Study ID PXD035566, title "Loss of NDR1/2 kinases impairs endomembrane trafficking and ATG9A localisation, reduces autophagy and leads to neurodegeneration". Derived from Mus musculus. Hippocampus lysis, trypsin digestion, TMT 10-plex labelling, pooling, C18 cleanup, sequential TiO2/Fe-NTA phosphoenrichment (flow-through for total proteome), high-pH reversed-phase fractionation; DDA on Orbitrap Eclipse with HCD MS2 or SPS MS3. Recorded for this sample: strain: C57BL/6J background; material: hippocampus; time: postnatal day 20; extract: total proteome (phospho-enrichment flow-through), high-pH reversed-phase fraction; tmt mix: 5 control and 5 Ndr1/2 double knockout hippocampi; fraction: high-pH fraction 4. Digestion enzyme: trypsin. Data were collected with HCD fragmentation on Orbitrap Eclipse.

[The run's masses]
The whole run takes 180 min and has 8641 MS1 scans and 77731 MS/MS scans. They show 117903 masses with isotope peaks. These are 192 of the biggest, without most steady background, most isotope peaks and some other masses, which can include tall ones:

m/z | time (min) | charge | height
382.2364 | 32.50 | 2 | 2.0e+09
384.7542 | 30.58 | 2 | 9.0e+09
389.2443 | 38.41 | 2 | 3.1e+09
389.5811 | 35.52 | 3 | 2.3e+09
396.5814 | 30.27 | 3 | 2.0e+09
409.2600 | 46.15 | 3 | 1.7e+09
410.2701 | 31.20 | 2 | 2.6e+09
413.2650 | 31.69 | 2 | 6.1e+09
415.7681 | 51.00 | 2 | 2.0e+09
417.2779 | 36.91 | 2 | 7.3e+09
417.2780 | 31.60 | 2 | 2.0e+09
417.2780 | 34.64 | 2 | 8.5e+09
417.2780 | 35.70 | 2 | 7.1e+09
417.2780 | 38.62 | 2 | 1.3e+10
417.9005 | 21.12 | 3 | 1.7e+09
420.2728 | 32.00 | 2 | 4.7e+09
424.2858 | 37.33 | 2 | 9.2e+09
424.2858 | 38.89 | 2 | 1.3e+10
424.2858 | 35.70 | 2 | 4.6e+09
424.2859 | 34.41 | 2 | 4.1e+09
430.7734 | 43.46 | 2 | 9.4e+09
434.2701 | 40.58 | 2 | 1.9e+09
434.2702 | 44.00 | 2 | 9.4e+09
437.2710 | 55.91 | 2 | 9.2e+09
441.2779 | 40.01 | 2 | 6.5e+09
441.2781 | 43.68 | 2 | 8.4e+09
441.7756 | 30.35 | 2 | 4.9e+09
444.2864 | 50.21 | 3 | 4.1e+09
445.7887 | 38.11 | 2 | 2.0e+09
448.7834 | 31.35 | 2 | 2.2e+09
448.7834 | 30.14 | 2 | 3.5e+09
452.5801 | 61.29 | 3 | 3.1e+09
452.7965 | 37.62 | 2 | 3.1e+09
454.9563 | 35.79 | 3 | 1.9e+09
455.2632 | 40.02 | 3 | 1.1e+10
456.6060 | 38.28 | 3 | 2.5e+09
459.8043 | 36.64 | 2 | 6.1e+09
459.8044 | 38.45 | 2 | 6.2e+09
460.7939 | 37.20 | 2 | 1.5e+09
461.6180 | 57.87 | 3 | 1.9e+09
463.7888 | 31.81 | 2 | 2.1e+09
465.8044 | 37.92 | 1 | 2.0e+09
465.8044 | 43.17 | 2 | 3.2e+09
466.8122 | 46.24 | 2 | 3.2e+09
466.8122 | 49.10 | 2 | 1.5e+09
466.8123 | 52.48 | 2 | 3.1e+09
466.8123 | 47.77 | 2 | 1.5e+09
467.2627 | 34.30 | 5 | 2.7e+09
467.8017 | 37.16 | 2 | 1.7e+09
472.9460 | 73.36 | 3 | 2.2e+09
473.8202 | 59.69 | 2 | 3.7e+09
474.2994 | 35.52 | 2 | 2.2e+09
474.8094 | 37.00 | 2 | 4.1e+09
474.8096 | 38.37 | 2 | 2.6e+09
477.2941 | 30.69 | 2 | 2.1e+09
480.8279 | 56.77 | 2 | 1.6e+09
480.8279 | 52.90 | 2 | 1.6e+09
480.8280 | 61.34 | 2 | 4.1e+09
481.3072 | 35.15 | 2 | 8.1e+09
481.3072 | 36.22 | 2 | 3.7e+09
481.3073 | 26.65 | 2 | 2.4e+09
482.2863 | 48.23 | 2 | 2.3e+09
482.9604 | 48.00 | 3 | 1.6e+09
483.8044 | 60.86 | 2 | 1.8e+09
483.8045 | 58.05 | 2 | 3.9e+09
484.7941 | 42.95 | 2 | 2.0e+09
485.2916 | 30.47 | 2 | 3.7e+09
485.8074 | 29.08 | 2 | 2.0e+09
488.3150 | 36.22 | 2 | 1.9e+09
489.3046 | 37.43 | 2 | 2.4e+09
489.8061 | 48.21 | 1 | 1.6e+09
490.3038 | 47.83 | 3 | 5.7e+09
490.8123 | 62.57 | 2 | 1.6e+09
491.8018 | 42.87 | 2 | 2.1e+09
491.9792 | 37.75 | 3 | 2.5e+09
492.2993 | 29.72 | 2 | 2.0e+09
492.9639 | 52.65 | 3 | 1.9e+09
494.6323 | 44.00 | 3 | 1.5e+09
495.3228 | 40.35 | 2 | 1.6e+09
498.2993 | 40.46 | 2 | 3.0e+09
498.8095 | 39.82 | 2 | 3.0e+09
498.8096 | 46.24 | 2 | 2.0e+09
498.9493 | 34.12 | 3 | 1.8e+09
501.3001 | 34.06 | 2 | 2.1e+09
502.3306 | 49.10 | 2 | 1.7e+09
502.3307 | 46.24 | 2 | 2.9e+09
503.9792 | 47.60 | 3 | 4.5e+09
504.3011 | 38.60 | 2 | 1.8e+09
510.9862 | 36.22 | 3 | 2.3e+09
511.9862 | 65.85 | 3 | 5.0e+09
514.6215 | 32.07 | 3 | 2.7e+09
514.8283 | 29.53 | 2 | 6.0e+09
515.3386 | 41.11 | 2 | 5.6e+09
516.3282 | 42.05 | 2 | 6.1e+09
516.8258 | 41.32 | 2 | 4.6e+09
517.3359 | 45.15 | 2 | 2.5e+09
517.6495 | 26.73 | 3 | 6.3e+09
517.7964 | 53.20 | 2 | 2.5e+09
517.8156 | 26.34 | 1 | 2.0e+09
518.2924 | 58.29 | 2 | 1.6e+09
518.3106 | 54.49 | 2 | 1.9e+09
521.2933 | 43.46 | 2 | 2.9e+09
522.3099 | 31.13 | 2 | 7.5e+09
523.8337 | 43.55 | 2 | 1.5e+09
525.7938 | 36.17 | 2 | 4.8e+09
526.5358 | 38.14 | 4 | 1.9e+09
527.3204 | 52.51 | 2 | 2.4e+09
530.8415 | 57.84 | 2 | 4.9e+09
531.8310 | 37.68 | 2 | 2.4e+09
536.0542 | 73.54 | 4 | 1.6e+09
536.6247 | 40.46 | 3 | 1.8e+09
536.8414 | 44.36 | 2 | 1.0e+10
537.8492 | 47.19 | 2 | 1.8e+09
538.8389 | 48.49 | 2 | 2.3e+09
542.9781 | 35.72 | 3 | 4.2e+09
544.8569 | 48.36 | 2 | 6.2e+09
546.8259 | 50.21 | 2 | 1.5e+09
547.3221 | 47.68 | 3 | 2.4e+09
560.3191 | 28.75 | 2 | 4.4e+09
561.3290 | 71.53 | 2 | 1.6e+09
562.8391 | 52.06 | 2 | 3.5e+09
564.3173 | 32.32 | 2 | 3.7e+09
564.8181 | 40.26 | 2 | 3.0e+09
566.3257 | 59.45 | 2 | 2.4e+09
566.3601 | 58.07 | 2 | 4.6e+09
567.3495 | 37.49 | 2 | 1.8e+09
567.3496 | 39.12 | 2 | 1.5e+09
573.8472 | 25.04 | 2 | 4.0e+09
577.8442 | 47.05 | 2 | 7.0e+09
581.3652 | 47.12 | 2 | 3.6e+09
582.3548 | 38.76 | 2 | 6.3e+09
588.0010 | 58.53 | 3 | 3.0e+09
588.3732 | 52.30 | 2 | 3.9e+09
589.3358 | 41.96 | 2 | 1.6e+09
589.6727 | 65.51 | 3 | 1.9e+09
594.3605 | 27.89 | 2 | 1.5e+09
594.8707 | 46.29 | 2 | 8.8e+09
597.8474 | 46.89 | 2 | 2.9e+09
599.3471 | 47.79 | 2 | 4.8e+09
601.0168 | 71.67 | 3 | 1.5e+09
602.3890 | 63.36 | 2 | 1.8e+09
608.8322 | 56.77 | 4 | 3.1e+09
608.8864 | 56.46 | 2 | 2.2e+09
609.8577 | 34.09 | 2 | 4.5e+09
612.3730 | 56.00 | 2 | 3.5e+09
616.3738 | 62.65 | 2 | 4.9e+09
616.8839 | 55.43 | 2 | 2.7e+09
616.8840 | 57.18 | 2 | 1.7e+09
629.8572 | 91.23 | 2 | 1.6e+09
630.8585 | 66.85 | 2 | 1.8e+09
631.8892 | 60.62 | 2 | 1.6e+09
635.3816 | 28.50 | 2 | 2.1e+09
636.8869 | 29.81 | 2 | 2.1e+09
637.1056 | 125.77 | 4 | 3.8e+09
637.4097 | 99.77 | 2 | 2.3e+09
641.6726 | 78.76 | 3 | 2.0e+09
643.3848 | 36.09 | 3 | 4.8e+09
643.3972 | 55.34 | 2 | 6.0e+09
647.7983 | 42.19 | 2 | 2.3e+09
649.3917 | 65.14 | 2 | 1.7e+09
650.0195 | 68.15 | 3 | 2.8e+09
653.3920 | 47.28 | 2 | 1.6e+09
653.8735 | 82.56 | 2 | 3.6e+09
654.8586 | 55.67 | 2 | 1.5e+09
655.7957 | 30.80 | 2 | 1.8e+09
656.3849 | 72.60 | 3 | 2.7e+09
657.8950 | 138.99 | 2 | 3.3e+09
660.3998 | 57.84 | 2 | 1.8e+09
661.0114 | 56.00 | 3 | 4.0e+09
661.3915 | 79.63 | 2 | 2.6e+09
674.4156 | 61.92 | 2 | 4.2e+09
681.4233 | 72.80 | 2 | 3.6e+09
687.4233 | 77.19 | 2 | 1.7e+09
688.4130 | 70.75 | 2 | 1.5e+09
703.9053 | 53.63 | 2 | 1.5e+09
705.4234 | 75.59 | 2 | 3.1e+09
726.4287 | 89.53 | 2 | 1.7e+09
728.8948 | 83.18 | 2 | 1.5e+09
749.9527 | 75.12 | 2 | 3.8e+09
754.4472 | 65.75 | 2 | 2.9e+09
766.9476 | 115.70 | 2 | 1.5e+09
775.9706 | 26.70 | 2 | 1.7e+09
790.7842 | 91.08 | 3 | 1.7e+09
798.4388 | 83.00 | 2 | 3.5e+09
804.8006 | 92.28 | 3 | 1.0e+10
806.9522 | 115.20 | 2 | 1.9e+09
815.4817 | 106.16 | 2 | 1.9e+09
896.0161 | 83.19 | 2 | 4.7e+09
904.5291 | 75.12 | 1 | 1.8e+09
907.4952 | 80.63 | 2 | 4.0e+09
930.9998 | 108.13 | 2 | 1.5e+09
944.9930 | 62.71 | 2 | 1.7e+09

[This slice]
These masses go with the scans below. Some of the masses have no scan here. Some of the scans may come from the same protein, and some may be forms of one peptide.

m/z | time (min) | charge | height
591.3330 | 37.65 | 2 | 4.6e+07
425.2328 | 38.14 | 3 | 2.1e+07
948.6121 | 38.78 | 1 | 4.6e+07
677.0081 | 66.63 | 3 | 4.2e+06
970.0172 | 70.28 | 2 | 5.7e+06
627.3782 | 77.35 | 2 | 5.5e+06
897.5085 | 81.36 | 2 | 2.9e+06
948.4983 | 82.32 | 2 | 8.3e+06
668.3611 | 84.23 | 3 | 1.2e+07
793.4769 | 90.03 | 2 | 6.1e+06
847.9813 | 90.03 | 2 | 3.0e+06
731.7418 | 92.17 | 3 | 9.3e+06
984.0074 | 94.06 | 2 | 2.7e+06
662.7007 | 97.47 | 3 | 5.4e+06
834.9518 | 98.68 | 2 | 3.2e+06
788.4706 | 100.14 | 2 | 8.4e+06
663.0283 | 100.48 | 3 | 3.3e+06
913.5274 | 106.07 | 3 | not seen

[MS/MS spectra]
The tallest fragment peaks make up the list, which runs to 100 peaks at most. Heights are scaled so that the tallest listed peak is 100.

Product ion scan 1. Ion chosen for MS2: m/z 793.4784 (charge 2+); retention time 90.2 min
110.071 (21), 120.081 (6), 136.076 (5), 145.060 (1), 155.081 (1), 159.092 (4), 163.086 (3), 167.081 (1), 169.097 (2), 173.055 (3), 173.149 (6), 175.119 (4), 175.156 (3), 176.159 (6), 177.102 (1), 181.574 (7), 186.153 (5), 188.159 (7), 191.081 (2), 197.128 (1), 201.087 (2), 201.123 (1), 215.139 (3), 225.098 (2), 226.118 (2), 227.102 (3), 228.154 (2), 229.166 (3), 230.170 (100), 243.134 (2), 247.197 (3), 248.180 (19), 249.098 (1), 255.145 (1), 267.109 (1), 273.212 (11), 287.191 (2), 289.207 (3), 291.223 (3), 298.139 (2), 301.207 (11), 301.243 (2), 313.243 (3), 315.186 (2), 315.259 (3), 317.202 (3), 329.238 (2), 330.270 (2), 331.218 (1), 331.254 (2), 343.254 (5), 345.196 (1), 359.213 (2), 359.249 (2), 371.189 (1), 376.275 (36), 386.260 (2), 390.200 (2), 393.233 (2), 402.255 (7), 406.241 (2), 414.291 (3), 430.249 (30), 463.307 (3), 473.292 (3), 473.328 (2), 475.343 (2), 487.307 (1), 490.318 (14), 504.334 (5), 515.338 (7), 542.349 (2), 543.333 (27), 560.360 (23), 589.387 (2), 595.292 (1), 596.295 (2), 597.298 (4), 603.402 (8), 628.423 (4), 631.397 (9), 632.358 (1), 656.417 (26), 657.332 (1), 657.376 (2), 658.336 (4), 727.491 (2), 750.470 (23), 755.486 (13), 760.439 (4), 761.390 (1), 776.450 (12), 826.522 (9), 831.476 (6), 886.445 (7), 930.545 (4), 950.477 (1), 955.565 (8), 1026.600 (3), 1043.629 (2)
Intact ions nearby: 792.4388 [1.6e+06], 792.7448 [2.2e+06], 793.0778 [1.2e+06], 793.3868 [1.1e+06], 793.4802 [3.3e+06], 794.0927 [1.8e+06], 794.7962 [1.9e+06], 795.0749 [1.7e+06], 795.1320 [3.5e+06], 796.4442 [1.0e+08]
Ion assignments: {"230.170": "whole tag", "273.212": "a1", "298.139": "internal-EAP", "301.207": "b1", "359.249": "y1-NH3", "371.189": "internal-VAEA", "376.275": "y1", "402.255": "a2", "430.249": "b2", "463.307": "y2", "515.338": "a3", "542.349": "y3-H2O", "543.333": "b3", "560.360": "y3", "628.423": "a4", "631.397": "y4", "656.417": "b4", "727.491": "a5", "755.486": "b5", "760.439": "y5", "826.522": "b6", "831.476": "y6", "930.545": "y7", "955.565": "b7", "1026.600": "b8", "1043.629": "y8"}
Leading candidate: [+229.1629]-AELLVAEAPSK[+229.1629]
How sure: 0.99
Alternatives: none
Source protein: Basement membrane-specific heparan sulfate proteoglycan core protein (Hspg2, E9PZ16)

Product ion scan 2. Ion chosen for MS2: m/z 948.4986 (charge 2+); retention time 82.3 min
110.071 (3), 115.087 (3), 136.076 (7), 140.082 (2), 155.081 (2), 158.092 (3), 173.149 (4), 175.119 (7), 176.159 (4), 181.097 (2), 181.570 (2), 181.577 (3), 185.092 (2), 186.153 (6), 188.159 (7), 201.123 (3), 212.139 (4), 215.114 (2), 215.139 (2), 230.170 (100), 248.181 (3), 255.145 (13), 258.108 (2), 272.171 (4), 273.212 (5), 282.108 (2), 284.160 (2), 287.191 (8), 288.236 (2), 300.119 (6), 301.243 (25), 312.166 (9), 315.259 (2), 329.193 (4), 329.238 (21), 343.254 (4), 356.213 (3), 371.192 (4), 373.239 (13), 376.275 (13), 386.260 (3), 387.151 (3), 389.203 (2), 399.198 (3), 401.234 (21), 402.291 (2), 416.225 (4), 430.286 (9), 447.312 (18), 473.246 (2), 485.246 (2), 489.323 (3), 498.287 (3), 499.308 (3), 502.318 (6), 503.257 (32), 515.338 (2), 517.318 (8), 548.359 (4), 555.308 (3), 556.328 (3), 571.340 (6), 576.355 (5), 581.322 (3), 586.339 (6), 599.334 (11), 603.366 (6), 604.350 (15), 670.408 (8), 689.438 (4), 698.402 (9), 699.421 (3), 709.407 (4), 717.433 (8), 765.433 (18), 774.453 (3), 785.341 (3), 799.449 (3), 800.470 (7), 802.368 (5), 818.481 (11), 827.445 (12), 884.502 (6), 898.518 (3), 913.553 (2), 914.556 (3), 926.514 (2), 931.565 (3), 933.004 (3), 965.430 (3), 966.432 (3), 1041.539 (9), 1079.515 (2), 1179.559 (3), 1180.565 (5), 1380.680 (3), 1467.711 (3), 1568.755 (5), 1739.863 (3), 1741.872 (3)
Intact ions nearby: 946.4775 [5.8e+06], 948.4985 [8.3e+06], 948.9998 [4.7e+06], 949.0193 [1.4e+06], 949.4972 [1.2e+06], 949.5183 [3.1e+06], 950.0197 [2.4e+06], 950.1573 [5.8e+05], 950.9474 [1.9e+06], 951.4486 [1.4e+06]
Ion assignments: {"136.076": "immonium Y", "158.092": "y1-NH3", "175.119": "y1", "230.170": "whole tag", "255.145": "y2-NH3", "272.171": "y2", "282.108": "internal-PSD-H2O", "300.119": "internal-PSD", "301.243": "a1", "312.166": "y3-NH3", "329.193": "y3", "329.238": "b1", "387.151": "internal-PSDS", "389.203": "internal-TSSI", "399.198": "y4-NH3", "402.291": "a2", "416.225": "y4", "430.286": "b2", "485.246": "y5-H2O", "489.323": "a3", "499.308": "b3-H2O", "503.257": "y5", "517.318": "b3", "576.355": "a4", "586.339": "b4-H2O", "604.350": "b4", "689.438": "a5", "699.421": "b5-H2O", "717.433": "b5", "785.341": "y8-NH3", "800.470": "b6-H2O", "802.368": "y8", "818.481": "b6", "913.553": "b7-H2O", "914.556": "b7-H2O 13C", "931.565": "b7", "965.430": "y9", "966.432": "y9 13C", "1179.559": "y11"}
Leading candidate: [+229.1629]-VTSSITIYPSDSSGPR
How sure: 0.99
Alternatives: none
Source protein: Leucine zipper protein 1 (Luzp1, Q8R4U7)

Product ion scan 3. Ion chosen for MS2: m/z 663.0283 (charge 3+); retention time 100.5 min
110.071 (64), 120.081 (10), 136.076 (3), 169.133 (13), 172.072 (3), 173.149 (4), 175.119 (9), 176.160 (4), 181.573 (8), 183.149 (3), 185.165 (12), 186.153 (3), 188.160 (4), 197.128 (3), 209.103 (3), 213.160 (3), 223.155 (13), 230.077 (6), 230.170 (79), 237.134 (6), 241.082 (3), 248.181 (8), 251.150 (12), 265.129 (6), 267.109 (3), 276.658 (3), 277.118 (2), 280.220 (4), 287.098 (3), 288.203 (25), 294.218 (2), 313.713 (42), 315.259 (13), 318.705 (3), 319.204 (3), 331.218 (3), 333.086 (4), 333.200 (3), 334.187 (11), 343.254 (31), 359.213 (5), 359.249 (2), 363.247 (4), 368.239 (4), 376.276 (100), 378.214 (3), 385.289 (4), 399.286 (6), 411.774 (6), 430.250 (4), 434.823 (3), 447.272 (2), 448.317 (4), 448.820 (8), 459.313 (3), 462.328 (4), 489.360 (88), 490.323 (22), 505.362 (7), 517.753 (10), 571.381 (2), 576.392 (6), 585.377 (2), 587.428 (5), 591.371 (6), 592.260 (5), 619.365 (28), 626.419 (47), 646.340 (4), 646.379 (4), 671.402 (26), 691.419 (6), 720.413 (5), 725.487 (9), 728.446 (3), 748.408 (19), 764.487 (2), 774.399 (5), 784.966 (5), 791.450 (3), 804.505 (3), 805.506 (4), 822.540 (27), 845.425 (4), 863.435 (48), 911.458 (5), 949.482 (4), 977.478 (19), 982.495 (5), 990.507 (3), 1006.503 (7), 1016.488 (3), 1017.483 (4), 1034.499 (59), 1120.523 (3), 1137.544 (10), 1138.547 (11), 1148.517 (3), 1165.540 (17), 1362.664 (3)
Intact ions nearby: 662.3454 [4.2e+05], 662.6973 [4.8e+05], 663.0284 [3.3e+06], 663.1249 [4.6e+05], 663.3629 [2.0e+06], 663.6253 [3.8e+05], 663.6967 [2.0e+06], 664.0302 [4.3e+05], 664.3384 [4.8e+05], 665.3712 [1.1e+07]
Ion assignments: {"110.071": "immonium H", "120.081": "immonium F", "169.133": "internal-PV-CO", "172.072": "internal-NG", "197.128": "internal-PV", "223.155": "internal-HL-CO", "230.077": "internal-DN", "230.170": "whole tag", "237.134": "internal-VH", "251.150": "internal-HL", "277.118": "internal-FQ[+0.9840]", "287.098": "internal-DNG", "313.713": "y3++", "315.259": "a1", "334.187": "internal-PVH", "343.254": "b1", "359.249": "y1-NH3", "363.247": "y4++", "376.276": "y1", "411.774": "y5++", "447.272": "internal-PVHL", "462.328": "a2", "489.360": "y2", "490.323": "b2", "591.371": "a3", "619.365": "b3", "626.419": "y3", "720.413": "a4", "725.487": "y4", "748.408": "b4", "805.506": "y5-NH3", "822.540": "y5", "845.425": "b5-H2O", "863.435": "b5", "949.482": "a6", "977.478": "b6", "1006.503": "a7", "1016.488": "b7-H2O", "1034.499": "b7", "1137.544": "a8", "1138.547": "a8 13C", "1148.517": "b8-NH3", "1165.540": "b8"}
Leading candidate: [+229.1629]-LFQ[+0.9840]EDNGMPVHLK[+229.1629]
How sure: 0.99
Alternatives: none
Source protein: Cytochrome c oxidase subunit 7A2, mitochondrial (Cox7a2, P48771)

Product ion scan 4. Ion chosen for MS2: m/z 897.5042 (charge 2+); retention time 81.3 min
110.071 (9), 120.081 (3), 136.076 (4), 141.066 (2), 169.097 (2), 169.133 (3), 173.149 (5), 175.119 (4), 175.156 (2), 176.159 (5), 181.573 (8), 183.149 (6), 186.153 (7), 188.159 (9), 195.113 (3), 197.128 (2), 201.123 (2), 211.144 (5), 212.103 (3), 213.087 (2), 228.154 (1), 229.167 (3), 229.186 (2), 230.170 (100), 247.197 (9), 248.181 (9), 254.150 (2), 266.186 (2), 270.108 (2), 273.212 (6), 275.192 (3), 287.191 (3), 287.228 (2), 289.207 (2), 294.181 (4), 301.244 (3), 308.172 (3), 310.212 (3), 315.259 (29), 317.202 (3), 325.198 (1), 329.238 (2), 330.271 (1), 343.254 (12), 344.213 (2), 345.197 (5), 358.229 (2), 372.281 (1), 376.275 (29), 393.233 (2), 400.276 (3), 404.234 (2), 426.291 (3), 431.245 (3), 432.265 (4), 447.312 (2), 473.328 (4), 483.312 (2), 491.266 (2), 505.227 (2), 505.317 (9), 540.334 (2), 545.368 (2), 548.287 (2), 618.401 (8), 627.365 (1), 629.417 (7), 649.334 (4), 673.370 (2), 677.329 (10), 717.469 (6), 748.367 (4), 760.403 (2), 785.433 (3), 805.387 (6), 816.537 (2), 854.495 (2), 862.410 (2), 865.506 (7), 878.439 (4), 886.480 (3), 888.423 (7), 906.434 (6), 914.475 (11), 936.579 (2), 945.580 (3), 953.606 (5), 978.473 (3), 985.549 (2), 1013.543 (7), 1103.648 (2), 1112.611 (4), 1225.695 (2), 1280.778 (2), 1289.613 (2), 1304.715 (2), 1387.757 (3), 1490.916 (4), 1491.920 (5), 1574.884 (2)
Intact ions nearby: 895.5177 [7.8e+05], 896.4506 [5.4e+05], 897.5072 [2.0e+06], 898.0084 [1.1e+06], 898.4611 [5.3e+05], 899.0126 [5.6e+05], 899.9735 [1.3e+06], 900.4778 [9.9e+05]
Ion assignments: {"230.170": "whole tag", "315.259": "a1", "343.254": "b1", "376.275": "y1", "426.291": "b2-CH4SO", "483.312": "b3-CH4SO", "505.317": "y2", "540.334": "b4-CH4SO", "618.401": "y3", "627.365": "b5-CH4SO", "717.469": "y4", "785.433": "b7-CH4SO", "816.537": "y5", "865.506": "parent-CH4SO++", "914.475": "b8-CH4SO", "945.580": "y6", "978.473": "b8", "1013.543": "b9-CH4SO", "1103.648": "y8", "1112.611": "b10-CH4SO", "1225.695": "b11-CH4SO", "1304.715": "y11", "1387.757": "y12-CH4SO"}
Leading candidate: [+229.1629]-IM[+15.9949]GGSGTEVVLEK[+229.1629]
How sure: 0.99
Alternatives: none
Source protein: Leucine zipper protein 1 (Luzp1, Q8R4U7)

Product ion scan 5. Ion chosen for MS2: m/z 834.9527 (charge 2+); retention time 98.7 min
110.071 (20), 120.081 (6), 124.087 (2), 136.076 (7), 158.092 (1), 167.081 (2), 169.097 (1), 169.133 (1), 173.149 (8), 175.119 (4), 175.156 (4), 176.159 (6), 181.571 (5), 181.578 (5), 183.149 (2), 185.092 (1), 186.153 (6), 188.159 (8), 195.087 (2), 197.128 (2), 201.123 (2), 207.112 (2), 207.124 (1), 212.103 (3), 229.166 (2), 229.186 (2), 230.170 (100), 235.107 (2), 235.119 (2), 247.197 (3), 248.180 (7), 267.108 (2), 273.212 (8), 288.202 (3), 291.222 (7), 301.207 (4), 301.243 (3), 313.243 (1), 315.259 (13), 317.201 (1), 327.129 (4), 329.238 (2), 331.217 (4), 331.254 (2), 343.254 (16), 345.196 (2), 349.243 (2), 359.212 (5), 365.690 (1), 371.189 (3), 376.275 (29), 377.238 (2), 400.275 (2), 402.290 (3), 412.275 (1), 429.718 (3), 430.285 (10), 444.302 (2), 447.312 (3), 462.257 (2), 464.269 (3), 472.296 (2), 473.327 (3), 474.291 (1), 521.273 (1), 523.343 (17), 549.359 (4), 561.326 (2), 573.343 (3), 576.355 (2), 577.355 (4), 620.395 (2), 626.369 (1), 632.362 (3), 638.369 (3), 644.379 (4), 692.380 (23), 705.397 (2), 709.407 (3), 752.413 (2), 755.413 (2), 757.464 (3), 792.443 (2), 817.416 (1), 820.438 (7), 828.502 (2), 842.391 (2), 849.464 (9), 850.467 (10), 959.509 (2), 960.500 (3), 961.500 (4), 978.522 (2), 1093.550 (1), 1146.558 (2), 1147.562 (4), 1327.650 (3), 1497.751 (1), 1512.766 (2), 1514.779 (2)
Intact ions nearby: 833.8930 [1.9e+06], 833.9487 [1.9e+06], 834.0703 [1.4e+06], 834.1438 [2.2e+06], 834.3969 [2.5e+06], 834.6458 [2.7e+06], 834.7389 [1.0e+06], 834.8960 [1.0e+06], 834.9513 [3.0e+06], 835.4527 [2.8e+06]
Ion assignments: {"120.081": "immonium F", "230.170": "whole tag", "315.259": "a1", "327.129": "internal-PND", "343.254": "b1", "376.275": "y1", "402.290": "a2", "412.275": "b2-H2O", "430.285": "b2", "523.343": "y2", "549.359": "a3", "577.355": "b3", "638.369": "y3", "692.380": "b4", "752.413": "y4", "792.443": "a5", "820.438": "b5", "849.464": "y5", "959.509": "y6-H2O", "960.500": "y6-NH3", "1146.558": "b8"}
Leading candidate: [+229.1629]-LSFDQPNDFK[+229.1629]
How sure: 0.99
Alternatives: none
Source protein: Basement membrane-specific heparan sulfate proteoglycan core protein (Hspg2, E9PZ16)

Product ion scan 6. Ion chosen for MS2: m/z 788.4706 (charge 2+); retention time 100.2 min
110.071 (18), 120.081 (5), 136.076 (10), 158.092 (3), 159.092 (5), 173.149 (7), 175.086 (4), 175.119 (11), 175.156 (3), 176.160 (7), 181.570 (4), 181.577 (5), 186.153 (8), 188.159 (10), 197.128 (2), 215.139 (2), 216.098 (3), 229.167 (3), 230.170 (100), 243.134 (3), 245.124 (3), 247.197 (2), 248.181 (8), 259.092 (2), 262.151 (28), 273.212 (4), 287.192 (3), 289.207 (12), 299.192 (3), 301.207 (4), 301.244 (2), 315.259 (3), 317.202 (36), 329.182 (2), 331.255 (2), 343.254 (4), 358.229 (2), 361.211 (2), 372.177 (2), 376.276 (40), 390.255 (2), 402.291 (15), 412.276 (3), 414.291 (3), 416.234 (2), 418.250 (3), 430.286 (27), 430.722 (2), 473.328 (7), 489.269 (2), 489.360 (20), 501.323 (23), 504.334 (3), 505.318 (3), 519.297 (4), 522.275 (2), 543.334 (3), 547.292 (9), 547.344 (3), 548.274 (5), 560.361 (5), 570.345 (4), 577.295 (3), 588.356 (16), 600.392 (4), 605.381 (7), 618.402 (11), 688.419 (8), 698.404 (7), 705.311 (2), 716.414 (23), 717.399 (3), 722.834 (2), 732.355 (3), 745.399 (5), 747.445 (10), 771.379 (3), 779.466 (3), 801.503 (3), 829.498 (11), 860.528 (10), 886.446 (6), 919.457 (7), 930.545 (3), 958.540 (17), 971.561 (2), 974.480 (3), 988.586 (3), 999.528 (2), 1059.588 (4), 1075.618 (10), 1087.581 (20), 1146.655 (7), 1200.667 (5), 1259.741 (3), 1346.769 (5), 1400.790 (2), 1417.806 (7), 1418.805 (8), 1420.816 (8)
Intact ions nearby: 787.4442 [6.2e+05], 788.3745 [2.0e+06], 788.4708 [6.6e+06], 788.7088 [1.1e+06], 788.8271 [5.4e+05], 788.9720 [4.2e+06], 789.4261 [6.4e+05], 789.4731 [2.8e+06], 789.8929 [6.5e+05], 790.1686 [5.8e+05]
Ion assignments: {"215.139": "internal-LE-CO", "216.098": "internal-SQ", "230.170": "whole tag", "243.134": "internal-LE", "259.092": "internal-EE", "289.207": "a1", "317.202": "b1", "329.182": "internal-SQL", "372.177": "internal-LEE", "376.276": "y1", "402.291": "a2", "412.276": "b2-H2O", "430.286": "b2", "473.328": "a3", "489.360": "y2", "501.323": "b3", "560.361": "a4", "570.345": "b4-H2O", "588.356": "b4", "600.392": "y3-H2O", "618.402": "y3", "688.419": "a5", "698.404": "b5-H2O", "716.414": "b5", "747.445": "y4", "779.466": "parent-H2O++", "801.503": "a6", "829.498": "b6", "860.528": "y5", "930.545": "a7", "958.540": "b7", "971.561": "y6-NH3", "988.586": "y6", "1059.588": "a8", "1075.618": "y7", "1087.581": "b8", "1146.655": "y8", "1200.667": "b9", "1259.741": "y9"}
Leading candidate: [+229.1629]-SLASQLEEIK[+229.1629]
How sure: 0.99
Alternatives: none
Source protein: Leucine zipper protein 1 (Luzp1, Q8R4U7)

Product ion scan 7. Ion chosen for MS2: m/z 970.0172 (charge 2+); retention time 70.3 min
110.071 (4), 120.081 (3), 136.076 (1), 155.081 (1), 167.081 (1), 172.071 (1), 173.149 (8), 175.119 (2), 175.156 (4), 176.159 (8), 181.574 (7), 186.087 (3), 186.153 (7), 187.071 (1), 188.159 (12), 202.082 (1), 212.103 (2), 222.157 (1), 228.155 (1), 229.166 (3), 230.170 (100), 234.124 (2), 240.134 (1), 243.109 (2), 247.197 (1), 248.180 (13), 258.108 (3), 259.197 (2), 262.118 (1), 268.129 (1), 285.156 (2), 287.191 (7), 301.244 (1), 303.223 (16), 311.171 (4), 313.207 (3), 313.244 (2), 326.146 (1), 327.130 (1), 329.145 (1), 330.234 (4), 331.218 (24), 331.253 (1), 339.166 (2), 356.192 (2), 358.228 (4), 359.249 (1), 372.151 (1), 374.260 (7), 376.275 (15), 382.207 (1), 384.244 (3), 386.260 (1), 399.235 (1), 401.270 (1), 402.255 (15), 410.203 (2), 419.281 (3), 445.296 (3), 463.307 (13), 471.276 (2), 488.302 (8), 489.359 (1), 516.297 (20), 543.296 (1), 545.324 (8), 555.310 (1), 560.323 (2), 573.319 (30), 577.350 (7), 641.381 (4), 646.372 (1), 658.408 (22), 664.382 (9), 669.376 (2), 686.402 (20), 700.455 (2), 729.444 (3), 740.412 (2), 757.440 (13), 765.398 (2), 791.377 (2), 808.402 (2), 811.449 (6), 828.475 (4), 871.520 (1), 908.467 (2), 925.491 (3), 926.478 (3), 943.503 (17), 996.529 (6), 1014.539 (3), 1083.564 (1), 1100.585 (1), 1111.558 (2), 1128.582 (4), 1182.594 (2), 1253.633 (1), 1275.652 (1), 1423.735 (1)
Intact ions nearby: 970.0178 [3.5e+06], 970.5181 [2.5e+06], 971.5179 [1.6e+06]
Ion assignments: {"120.081": "immonium F", "172.071": "internal-NG", "186.087": "internal-AN", "187.071": "internal-AD", "202.082": "internal-SN", "230.170": "whole tag", "234.124": "internal-NF-CO", "243.109": "internal-ANG", "258.108": "internal-AAD", "262.118": "internal-NF", "285.156": "internal-NGL", "303.223": "a1", "329.145": "internal-AADA", "331.218": "b1", "356.192": "internal-ANGL", "359.249": "y1-NH3", "372.151": "internal-ADAN", "374.260": "a2", "376.275": "y1", "384.244": "b2-H2O", "402.255": "b2", "445.296": "y2-H2O", "463.307": "y2", "488.302": "a3", "516.297": "b3", "545.324": "a4", "555.310": "b4-H2O", "560.323": "y3-NH3", "573.319": "b4", "577.350": "y3", "646.372": "y4-H2O", "658.408": "a5", "664.382": "y4", "669.376": "b5-NH3", "686.402": "b5", "729.444": "a6", "740.412": "b6-NH3", "757.440": "b6", "811.449": "y5", "828.475": "b7", "908.467": "y6-NH3", "925.491": "y6", "926.478": "b8-NH3", "943.503": "b8", "996.529": "y7", "1014.539": "b9", "1100.585": "a10", "1111.558": "y8", "1128.582": "b10", "1182.594": "y9", "1253.633": "y10", "1275.652": "b11", "1423.735": "y12"}
Leading candidate: [+229.1629]-TANGLAADANFSNSK[+229.1629]
How sure: 0.99
Alternatives: none
Source protein: Leucine zipper protein 1 (Luzp1, Q8R4U7)

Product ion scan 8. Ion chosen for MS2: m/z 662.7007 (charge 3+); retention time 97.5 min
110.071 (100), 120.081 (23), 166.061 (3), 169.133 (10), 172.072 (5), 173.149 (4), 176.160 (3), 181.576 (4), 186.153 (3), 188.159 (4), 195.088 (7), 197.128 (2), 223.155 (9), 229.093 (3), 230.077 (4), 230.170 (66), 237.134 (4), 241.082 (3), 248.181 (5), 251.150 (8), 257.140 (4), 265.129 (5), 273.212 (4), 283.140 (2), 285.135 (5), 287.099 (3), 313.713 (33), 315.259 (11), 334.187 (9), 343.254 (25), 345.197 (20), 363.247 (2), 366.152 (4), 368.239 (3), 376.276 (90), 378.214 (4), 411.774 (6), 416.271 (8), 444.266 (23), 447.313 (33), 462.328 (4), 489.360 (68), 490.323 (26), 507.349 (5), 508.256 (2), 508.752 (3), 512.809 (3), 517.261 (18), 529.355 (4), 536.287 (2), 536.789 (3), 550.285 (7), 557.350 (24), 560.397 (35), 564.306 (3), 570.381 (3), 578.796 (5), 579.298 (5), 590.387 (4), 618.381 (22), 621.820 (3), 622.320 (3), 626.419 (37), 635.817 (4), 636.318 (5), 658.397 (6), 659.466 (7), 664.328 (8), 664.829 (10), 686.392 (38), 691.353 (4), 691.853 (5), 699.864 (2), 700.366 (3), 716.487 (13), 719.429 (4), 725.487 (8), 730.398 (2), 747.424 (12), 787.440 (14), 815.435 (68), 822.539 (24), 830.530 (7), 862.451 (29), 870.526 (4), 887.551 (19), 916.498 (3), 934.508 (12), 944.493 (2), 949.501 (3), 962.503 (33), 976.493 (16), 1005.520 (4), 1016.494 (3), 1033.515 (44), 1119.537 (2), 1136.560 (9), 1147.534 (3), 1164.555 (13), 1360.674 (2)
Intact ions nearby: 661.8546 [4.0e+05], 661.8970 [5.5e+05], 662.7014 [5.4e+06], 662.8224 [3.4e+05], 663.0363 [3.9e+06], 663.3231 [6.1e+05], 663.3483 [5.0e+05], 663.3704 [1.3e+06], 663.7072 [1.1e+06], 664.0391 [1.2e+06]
Compared with scan 3, this peptide measures about 0.98 Da lighter. The peaks in common include that scan's y1, y2, y3, y3++, y4, y4++, y5 and y5++. Shifted by that mass: scan 3's b3 to 618.381, b4 to 747.424, b5 to 862.451, b6 to 976.493, b7 to 1033.515.
Ion assignments: {"110.071": "immonium H", "120.081": "immonium F", "169.133": "internal-PV-CO", "172.072": "internal-NG", "197.128": "internal-PV", "223.155": "internal-HL-CO", "230.077": "internal-DN", "230.170": "whole tag", "237.134": "internal-VH", "251.150": "internal-HL", "287.099": "internal-DNG", "313.713": "y3++", "315.259": "a1", "334.187": "internal-PVH", "343.254": "b1", "363.247": "y4++", "376.276": "y1", "411.774": "y5++", "462.328": "a2", "489.360": "y2", "490.323": "b2", "590.387": "a3", "618.381": "b3", "626.419": "y3", "719.429": "a4", "725.487": "y4", "730.398": "b4-NH3", "747.424": "b4", "822.539": "y5", "862.451": "b5", "976.493": "b6", "1005.520": "a7", "1016.494": "b7-NH3", "1033.515": "b7", "1136.560": "a8", "1147.534": "b8-NH3", "1164.555": "b8", "1360.674": "b10"}
Leading candidate: [+229.1629]-LFQEDNGMPVHLK[+229.1629]
How sure: 0.99
Alternatives: none
Source protein: Cytochrome c oxidase subunit 7A2, mitochondrial (Cox7a2, P48771)

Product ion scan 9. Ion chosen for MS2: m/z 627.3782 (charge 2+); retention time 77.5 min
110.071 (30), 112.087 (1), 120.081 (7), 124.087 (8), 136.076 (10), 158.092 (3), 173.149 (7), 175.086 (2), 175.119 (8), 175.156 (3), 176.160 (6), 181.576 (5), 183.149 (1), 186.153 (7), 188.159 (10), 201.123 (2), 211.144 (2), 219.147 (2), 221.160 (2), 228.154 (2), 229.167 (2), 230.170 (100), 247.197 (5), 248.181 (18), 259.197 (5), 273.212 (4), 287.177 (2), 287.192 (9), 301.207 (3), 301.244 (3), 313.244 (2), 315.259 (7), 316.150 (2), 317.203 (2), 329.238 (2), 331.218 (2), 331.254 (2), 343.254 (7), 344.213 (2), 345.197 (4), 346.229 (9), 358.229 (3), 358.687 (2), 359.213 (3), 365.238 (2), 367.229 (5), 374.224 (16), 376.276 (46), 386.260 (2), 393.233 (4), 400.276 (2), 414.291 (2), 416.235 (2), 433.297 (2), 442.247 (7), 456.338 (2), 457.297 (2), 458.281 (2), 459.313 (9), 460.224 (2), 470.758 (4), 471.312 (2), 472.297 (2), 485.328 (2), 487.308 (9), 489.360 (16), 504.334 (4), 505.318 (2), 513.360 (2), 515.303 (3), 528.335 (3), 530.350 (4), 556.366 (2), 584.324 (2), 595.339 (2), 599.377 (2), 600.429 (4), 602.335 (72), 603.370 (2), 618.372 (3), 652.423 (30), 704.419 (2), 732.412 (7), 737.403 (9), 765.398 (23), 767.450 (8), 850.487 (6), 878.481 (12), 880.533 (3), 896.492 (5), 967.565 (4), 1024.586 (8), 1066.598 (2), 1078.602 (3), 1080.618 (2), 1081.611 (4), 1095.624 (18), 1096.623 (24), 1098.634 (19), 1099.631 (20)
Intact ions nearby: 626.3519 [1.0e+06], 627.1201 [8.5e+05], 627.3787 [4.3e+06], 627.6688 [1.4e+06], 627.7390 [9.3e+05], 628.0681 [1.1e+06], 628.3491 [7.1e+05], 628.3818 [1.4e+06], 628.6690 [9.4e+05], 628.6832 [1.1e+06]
Ion assignments: {"136.076": "immonium Y", "230.170": "whole tag", "259.197": "a1", "287.192": "b1", "316.150": "internal-SLD", "346.229": "a2", "374.224": "b2", "376.276": "y1", "459.313": "a3", "487.308": "b3", "489.360": "y2", "584.324": "b4-H2O", "602.335": "b4", "618.372": "parent-H2O++", "652.423": "y3", "737.403": "a5", "765.398": "b5", "767.450": "y4", "850.487": "a6", "878.481": "b6", "880.533": "y5", "967.565": "y6"}
Leading candidate: [+229.1629]-GSLDYLK[+229.1629]
How sure: 0.99
Alternatives: none
Source protein: Leucine zipper protein 1 (Luzp1, Q8R4U7)

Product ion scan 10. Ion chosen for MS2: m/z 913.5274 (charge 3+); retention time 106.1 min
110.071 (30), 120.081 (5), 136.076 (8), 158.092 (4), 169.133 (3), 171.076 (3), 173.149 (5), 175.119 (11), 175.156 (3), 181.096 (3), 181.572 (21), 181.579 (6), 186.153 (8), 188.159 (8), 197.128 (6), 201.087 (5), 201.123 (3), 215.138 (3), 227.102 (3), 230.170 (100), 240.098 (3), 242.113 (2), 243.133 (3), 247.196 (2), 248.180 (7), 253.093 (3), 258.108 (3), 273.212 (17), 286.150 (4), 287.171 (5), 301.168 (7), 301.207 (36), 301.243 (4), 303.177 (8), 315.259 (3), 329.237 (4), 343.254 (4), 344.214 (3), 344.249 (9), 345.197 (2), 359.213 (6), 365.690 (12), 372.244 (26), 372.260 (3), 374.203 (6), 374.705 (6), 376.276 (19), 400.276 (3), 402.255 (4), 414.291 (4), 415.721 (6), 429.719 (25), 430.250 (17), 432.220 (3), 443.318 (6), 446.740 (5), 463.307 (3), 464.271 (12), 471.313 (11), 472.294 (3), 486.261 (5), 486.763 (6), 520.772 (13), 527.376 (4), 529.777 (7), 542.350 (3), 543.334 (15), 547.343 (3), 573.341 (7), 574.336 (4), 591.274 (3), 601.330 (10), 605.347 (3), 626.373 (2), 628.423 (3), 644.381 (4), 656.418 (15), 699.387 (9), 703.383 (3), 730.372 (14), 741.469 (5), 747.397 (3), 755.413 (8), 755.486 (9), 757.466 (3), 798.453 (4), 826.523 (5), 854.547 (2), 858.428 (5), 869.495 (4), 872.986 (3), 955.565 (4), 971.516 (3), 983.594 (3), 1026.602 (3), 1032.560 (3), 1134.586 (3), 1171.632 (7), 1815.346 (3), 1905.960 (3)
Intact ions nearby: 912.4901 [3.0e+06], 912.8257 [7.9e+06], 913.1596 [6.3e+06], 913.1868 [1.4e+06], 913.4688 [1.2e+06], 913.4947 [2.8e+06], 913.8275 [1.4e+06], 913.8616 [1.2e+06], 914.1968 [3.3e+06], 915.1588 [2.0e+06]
Relative to scan 1, this peptide measures about 1152.62 Da heavier. The peaks in common include scan 1's b1, b2, b3, b4, b5, b6, b7 and b8.
Ion assignments: {"158.092": "y1-NH3", "175.119": "y1", "230.170": "whole tag", "273.212": "a1", "286.150": "y2-NH3", "301.207": "b1", "303.177": "y2", "402.255": "a2", "430.250": "b2", "432.220": "y3", "542.350": "internal-PSK[+229.1629]", "543.334": "b3", "628.423": "a4", "656.418": "b4", "755.486": "b5", "826.523": "b6", "955.565": "b7", "1026.602": "b8", "1171.632": "y10"}
Leading candidate: [+229.1629]-AELLVAEAPSK[+229.1629]PITVTVEEQR
How sure: 0.99
Alternatives: none
Source protein: Basement membrane-specific heparan sulfate proteoglycan core protein (Hspg2, E9PZ16)

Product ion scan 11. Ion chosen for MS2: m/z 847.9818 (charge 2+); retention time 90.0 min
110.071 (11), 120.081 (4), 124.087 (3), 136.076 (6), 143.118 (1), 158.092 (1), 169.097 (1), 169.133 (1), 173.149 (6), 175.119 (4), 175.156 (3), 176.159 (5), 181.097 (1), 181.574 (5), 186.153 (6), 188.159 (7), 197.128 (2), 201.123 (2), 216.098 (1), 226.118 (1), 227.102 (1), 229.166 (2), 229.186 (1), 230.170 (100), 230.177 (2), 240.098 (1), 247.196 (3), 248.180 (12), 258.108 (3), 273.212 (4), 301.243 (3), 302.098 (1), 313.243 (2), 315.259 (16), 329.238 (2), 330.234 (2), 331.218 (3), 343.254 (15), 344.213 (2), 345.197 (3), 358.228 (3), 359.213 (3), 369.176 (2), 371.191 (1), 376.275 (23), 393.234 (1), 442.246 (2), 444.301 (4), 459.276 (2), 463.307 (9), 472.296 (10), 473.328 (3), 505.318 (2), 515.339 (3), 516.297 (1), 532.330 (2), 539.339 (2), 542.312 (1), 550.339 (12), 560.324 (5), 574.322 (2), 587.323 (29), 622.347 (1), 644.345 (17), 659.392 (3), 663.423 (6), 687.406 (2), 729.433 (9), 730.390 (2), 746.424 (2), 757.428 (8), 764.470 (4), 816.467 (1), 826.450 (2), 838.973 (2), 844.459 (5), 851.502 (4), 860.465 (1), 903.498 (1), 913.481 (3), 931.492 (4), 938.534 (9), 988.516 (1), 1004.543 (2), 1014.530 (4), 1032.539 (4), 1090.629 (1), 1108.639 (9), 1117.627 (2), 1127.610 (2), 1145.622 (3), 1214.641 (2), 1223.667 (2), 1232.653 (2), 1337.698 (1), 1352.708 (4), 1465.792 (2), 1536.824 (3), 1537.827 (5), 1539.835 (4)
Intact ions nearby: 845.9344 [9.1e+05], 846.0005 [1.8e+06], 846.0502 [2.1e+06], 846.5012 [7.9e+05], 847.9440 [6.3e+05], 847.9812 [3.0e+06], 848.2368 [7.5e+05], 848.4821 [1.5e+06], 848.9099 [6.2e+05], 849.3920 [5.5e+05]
Ion assignments: {"201.123": "internal-IS", "230.170": "whole tag", "302.098": "internal-EDG", "315.259": "a1", "343.254": "b1", "376.275": "y1", "444.301": "a2", "463.307": "y2", "472.296": "b2", "532.330": "y3-H2O", "550.339": "y3", "587.323": "b3", "644.345": "b4", "663.423": "y4", "729.433": "a5", "757.428": "b5", "764.470": "y5", "816.467": "a6", "826.450": "b6-H2O", "838.973": "parent-H2O++", "844.459": "b6", "851.502": "y6", "903.498": "a7", "913.481": "b7-H2O", "931.492": "b7", "938.534": "y7", "1004.543": "a8", "1014.530": "b8-H2O", "1032.539": "b8", "1090.629": "y9-H2O", "1108.639": "y9", "1117.627": "a9", "1127.610": "b9-H2O", "1145.622": "b9", "1214.641": "b10-H2O", "1223.667": "y10", "1232.653": "b10", "1352.708": "y11"}
Leading candidate: [+229.1629]-IEDGISSTLSSK[+229.1629]
How sure: 0.99
Alternatives: none
Source protein: Leucine zipper protein 1 (Luzp1, Q8R4U7)

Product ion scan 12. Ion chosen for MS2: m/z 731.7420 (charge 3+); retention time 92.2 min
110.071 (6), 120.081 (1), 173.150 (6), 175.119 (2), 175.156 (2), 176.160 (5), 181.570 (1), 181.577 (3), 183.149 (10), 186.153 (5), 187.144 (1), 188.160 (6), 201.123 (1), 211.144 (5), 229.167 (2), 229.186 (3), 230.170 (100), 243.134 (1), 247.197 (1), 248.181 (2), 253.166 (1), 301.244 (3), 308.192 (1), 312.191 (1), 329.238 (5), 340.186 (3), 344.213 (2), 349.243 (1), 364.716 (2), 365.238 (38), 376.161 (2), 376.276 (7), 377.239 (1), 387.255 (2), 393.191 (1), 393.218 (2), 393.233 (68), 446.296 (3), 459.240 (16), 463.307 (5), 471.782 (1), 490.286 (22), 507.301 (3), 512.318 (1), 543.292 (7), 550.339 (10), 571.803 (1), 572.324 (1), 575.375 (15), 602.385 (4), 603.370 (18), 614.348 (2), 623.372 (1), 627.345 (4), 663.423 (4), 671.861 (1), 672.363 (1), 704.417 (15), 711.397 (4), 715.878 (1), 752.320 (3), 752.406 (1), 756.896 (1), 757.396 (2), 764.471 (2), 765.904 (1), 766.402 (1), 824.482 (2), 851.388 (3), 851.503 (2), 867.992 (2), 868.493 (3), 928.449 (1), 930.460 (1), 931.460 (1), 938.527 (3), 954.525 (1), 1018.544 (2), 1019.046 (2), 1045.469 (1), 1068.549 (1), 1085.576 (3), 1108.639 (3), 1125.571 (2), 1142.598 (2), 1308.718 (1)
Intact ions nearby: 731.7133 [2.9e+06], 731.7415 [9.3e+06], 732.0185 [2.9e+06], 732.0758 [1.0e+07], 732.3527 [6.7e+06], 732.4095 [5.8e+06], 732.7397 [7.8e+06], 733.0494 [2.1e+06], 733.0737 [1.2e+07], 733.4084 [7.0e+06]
Compared with scan 11, this peptide measures about 498.26 Da heavier. The peaks in common include scan 11's y1, y2, y3, y4, y5, y6, y7 and y9. Moved by the same mass: scan 11's b3 to 1085.576 (b7 here), b4 to 1142.598 (b8 here).
Ion assignments: {"230.170": "whole tag", "344.213": "b1", "364.716": "b4++", "376.276": "y1", "459.240": "b2", "463.307": "y2", "543.292": "b7++", "550.339": "y3", "571.803": "b8++", "572.324": "b3", "663.423": "y4", "671.861": "b10++", "672.363": "b10++ 13C", "711.397": "b4-NH3", "756.896": "b12-H2O++", "757.396": "b12-H2O++ 13C", "764.471": "y5", "765.904": "b12++", "766.402": "b12++ 13C", "824.482": "b5-NH3", "851.503": "y6", "867.992": "y14++", "868.493": "y14++ 13C", "938.527": "y7", "1068.549": "b7-NH3", "1085.576": "b7", "1108.639": "y9", "1125.571": "b8-NH3", "1142.598": "b8"}
Leading candidate: [+229.1629]-NDLRIEDGISSTLSSK[+229.1629]
How sure: 0.99
Alternatives: none
Source protein: Leucine zipper protein 1 (Luzp1, Q8R4U7)

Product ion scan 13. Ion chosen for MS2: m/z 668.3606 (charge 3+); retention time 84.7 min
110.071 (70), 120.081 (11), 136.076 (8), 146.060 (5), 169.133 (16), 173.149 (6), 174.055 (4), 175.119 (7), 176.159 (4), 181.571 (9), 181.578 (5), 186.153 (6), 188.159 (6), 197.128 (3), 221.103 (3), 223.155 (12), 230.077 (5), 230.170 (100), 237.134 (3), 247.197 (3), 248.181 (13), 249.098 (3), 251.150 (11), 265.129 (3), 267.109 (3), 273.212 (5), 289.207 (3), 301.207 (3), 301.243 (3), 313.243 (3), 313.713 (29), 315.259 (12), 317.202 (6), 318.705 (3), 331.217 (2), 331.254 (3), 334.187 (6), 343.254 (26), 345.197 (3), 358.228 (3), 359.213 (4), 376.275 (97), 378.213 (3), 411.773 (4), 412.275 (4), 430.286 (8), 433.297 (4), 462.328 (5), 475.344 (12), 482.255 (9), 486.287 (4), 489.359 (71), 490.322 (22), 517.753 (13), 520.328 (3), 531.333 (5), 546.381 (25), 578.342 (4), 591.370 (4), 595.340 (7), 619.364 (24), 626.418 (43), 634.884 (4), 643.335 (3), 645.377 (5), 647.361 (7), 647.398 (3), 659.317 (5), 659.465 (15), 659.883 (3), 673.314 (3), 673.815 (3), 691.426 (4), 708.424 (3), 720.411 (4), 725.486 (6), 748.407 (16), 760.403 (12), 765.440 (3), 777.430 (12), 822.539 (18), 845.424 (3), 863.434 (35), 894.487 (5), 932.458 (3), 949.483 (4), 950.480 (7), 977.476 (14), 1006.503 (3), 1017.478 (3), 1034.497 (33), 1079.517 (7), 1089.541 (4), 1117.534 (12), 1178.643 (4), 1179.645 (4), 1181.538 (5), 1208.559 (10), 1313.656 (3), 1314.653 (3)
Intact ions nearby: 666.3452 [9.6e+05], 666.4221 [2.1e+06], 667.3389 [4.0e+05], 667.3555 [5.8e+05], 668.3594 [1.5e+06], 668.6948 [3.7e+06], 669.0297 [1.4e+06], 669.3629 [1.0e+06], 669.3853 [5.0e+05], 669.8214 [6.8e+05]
Against scan 3, the neutral mass is about 16.00 Da heavier. Recurring here: scan 3's b7, y1, y2, y3, y3++, y4, y5 and y5++. Shifted by that mass: scan 3's b8 to 1181.538.
Ion assignments: {"110.071": "immonium H", "120.081": "immonium F", "169.133": "internal-PV-CO", "197.128": "internal-PV", "223.155": "internal-HL-CO", "230.077": "internal-DN", "230.170": "whole tag", "237.134": "internal-VH", "251.150": "internal-HL", "313.713": "y3++", "315.259": "a1", "334.187": "internal-PVH", "343.254": "b1", "376.275": "y1", "411.773": "y5++", "412.275": "y5++ 13C", "462.328": "a2", "489.359": "y2", "490.322": "b2", "591.370": "a3", "619.364": "b3", "626.418": "y3", "720.411": "a4", "725.486": "y4", "748.407": "b4", "822.539": "y5", "845.424": "b5-H2O", "863.434": "b5", "949.483": "a6", "977.476": "b6", "1006.503": "a7", "1017.478": "b7-NH3", "1034.497": "b7", "1117.534": "b8-CH4SO", "1181.538": "b8", "1313.656": "b10-CH4SO", "1314.653": "b10-CH4SO 13C"}
Leading candidate: [+229.1629]-LFQ[+0.9840]EDNGM[+15.9949]PVHLK[+229.1629]
How sure: 0.99
Alternatives: none
Source protein: Cytochrome c oxidase subunit 7A2, mitochondrial (Cox7a2, P48771)

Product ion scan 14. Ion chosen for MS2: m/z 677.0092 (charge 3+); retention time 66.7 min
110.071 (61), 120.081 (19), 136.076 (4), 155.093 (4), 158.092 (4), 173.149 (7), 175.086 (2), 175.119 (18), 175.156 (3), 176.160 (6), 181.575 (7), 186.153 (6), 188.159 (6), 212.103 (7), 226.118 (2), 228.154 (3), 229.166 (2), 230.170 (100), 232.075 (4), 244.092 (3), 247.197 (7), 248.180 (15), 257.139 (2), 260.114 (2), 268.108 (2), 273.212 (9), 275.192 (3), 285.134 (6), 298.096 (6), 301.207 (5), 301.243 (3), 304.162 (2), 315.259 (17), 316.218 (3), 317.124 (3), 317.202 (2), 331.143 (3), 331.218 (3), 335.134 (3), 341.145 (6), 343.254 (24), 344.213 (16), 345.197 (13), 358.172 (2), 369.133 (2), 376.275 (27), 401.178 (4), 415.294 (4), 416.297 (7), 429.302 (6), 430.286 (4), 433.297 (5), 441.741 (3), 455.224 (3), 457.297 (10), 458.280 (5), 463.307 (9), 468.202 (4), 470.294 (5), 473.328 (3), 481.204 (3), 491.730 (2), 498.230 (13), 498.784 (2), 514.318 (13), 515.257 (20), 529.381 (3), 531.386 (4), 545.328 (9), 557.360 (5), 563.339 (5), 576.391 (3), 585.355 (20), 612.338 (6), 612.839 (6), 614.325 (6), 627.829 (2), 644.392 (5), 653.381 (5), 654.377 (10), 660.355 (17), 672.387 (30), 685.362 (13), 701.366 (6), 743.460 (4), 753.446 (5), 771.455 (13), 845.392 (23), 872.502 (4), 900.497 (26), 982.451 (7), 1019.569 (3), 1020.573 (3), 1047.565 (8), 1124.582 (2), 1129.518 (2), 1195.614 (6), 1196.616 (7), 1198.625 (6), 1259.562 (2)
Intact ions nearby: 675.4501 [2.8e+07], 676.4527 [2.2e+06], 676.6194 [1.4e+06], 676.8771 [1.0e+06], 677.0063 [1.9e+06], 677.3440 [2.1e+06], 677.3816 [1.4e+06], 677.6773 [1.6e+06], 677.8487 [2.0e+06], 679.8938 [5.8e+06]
Ion assignments: {"110.071": "immonium H", "120.081": "immonium F", "158.092": "y1-NH3", "175.119": "y1", "212.103": "internal-PN", "230.170": "whole tag", "232.075": "internal-C[+57.0215]A", "244.092": "internal-NE", "257.139": "internal-FH-CO", "285.134": "internal-FH", "298.096": "internal-HC[+57.0215]", "304.162": "y2", "316.218": "a1", "331.143": "internal-C[+57.0215]AV", "341.145": "internal-PNE", "344.213": "b1", "369.133": "internal-HC[+57.0215]A", "401.178": "y3-NH3", "429.302": "a2", "457.297": "b2", "468.202": "internal-HC[+57.0215]AV", "491.730": "y8++", "498.230": "y4-NH3", "514.318": "b3", "515.257": "y4", "557.360": "a4", "585.355": "b4", "614.325": "y5", "644.392": "a5", "654.377": "b5-H2O", "672.387": "b5", "685.362": "y6", "743.460": "a6", "753.446": "b6-H2O", "771.455": "b6", "845.392": "y7", "872.502": "a7", "900.497": "b7", "982.451": "y8", "1019.569": "a8", "1020.573": "a8 13C", "1047.565": "b8", "1129.518": "y9"}
Leading candidate: [+229.1629]-NIGASVEFHC[+57.0215]AVPNER
How sure: 0.99
Alternatives: none
Source protein: Basement membrane-specific heparan sulfate proteoglycan core protein (Hspg2, E9PZ16)

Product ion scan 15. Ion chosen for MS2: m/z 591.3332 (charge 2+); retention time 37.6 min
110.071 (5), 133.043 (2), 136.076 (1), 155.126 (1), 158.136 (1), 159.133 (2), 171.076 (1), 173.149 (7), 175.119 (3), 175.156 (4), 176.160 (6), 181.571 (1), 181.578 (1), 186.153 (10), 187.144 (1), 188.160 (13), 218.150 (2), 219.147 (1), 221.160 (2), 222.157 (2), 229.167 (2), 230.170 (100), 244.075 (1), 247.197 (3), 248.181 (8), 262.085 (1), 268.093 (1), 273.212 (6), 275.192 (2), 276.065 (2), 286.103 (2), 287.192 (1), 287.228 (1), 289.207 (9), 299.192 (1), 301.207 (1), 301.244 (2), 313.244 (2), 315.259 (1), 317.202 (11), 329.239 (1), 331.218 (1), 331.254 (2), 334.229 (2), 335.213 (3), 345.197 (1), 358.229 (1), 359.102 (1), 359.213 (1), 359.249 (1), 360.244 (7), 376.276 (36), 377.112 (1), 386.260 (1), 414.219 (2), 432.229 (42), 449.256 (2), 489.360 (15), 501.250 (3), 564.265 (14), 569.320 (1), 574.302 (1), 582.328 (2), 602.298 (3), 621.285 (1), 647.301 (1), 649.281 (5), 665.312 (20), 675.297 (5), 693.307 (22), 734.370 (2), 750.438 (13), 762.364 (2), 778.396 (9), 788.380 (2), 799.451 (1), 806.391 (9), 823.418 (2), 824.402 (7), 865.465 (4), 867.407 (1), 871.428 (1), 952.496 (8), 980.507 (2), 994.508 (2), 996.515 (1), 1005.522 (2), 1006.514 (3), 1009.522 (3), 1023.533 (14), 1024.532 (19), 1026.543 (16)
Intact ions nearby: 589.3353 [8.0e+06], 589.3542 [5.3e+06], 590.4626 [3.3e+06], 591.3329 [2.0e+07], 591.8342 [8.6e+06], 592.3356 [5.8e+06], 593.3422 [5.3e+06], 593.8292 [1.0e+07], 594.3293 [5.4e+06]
Ion assignments: none
Leading candidate: unassigned

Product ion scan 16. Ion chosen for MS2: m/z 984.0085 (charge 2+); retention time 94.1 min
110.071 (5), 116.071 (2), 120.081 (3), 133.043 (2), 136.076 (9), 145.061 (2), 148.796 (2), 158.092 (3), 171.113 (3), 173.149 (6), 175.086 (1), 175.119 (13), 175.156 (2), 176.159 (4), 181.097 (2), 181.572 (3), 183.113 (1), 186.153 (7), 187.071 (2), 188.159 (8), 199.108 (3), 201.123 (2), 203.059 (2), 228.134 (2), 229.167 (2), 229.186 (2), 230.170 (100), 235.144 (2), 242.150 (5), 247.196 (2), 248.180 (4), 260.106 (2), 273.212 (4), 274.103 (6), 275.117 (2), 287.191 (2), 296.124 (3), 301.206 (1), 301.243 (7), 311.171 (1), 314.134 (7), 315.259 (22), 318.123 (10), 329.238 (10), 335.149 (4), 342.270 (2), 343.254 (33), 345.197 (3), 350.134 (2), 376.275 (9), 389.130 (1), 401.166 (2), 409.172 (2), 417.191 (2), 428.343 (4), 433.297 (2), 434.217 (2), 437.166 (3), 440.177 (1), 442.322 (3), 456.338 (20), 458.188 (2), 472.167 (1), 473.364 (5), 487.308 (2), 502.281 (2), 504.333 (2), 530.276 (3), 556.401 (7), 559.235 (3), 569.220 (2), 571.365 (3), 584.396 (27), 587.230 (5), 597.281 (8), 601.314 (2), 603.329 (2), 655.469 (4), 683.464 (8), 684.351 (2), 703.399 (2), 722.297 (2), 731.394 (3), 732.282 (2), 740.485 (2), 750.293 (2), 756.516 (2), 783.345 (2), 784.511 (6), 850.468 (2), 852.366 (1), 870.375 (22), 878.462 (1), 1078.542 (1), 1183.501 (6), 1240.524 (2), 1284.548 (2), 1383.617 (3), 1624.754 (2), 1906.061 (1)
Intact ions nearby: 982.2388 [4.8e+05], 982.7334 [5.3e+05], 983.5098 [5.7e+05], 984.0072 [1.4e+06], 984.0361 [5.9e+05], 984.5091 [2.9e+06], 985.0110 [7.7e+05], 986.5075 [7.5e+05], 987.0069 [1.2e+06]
Ion assignments: {"133.043": "immonium C(cam)", "136.076": "immonium Y", "145.061": "internal-SG", "158.092": "y1-NH3", "171.113": "internal-TP-CO", "175.119": "y1", "181.097": "internal-TP-H2O", "183.113": "internal-VT-H2O", "187.071": "internal-GE", "199.108": "internal-TP", "201.123": "internal-VT", "228.134": "internal-QV", "230.170": "whole tag", "242.150": "internal-LQ", "260.106": "internal-VC[+57.0215]", "274.103": "internal-SGE", "296.124": "internal-PTD-H2O", "314.134": "internal-PTD", "315.259": "a1", "318.123": "y2-NH3", "335.149": "y2", "343.254": "b1", "350.134": "internal-GEY", "389.130": "internal-DSGE", "401.166": "internal-PTDS", "417.191": "y3-NH3", "428.343": "a2", "434.217": "y3", "437.166": "internal-SGEY", "456.338": "b2", "458.188": "internal-PTDSG", "556.401": "a3", "584.396": "b3", "587.230": "internal-PTDSGE", "597.281": "y4", "655.469": "a4", "683.464": "b4", "756.516": "a5", "783.345": "y6", "784.511": "b5", "852.366": "y7-H2O", "870.375": "y7", "1183.501": "y10", "1284.548": "y11", "1383.617": "y12", "1624.754": "y14"}
Leading candidate: [+229.1629]-LLQVTPTDSGEYVC[+57.0215]R
How sure: 0.99
Alternatives: none
Source protein: Basement membrane-specific heparan sulfate proteoglycan core protein (Hspg2, E9PZ16)

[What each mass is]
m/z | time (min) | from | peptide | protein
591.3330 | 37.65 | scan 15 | unlabelled | -
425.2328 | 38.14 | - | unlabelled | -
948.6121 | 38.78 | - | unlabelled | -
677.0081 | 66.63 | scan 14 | [+229.1629]-NIGASVEFHC[+57.0215]AVPNER | Hspg2
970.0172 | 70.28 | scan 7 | [+229.1629]-TANGLAADANFSNSK[+229.1629] | Luzp1
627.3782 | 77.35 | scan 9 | [+229.1629]-GSLDYLK[+229.1629] | Luzp1
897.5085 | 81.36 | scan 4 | [+229.1629]-IM[+15.9949]GGSGTEVVLEK[+229.1629] | Luzp1
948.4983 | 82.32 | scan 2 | [+229.1629]-VTSSITIYPSDSSGPR | Luzp1
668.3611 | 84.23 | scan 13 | [+229.1629]-LFQ[+0.9840]EDNGM[+15.9949]PVHLK[+229.1629] | Cox7a2
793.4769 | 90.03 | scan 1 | [+229.1629]-AELLVAEAPSK[+229.1629] | Hspg2
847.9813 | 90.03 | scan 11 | [+229.1629]-IEDGISSTLSSK[+229.1629] | Luzp1
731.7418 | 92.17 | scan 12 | [+229.1629]-NDLRIEDGISSTLSSK[+229.1629] | Luzp1
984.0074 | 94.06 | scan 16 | [+229.1629]-LLQVTPTDSGEYVC[+57.0215]R | Hspg2
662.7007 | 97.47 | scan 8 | [+229.1629]-LFQEDNGMPVHLK[+229.1629] | Cox7a2
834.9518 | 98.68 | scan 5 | [+229.1629]-LSFDQPNDFK[+229.1629] | Hspg2
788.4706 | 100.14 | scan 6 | [+229.1629]-SLASQLEEIK[+229.1629] | Luzp1
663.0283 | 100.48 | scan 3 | [+229.1629]-LFQ[+0.9840]EDNGMPVHLK[+229.1629] | Cox7a2
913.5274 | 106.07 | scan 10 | [+229.1629]-AELLVAEAPSK[+229.1629]PITVTVEEQR | Hspg2

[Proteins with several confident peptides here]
- Scans 1, 5, 10, 14 and 16: 5 peptides of Basement membrane-specific heparan sulfate proteoglycan core protein (Hspg2, E9PZ16). These scans cover residues 542-551, 1758-1778, 2488-2502 and 3408-3423 of its 4383 residues.
- Scans 2, 4, 6, 7, 9, 11 and 12: 7 peptides of Leucine zipper protein 1 (Luzp1, Q8R4U7). These scans cover residues 239-254, 260-266, 336-345, 585-599, 769-781 and 793-808 of its 1068 residues.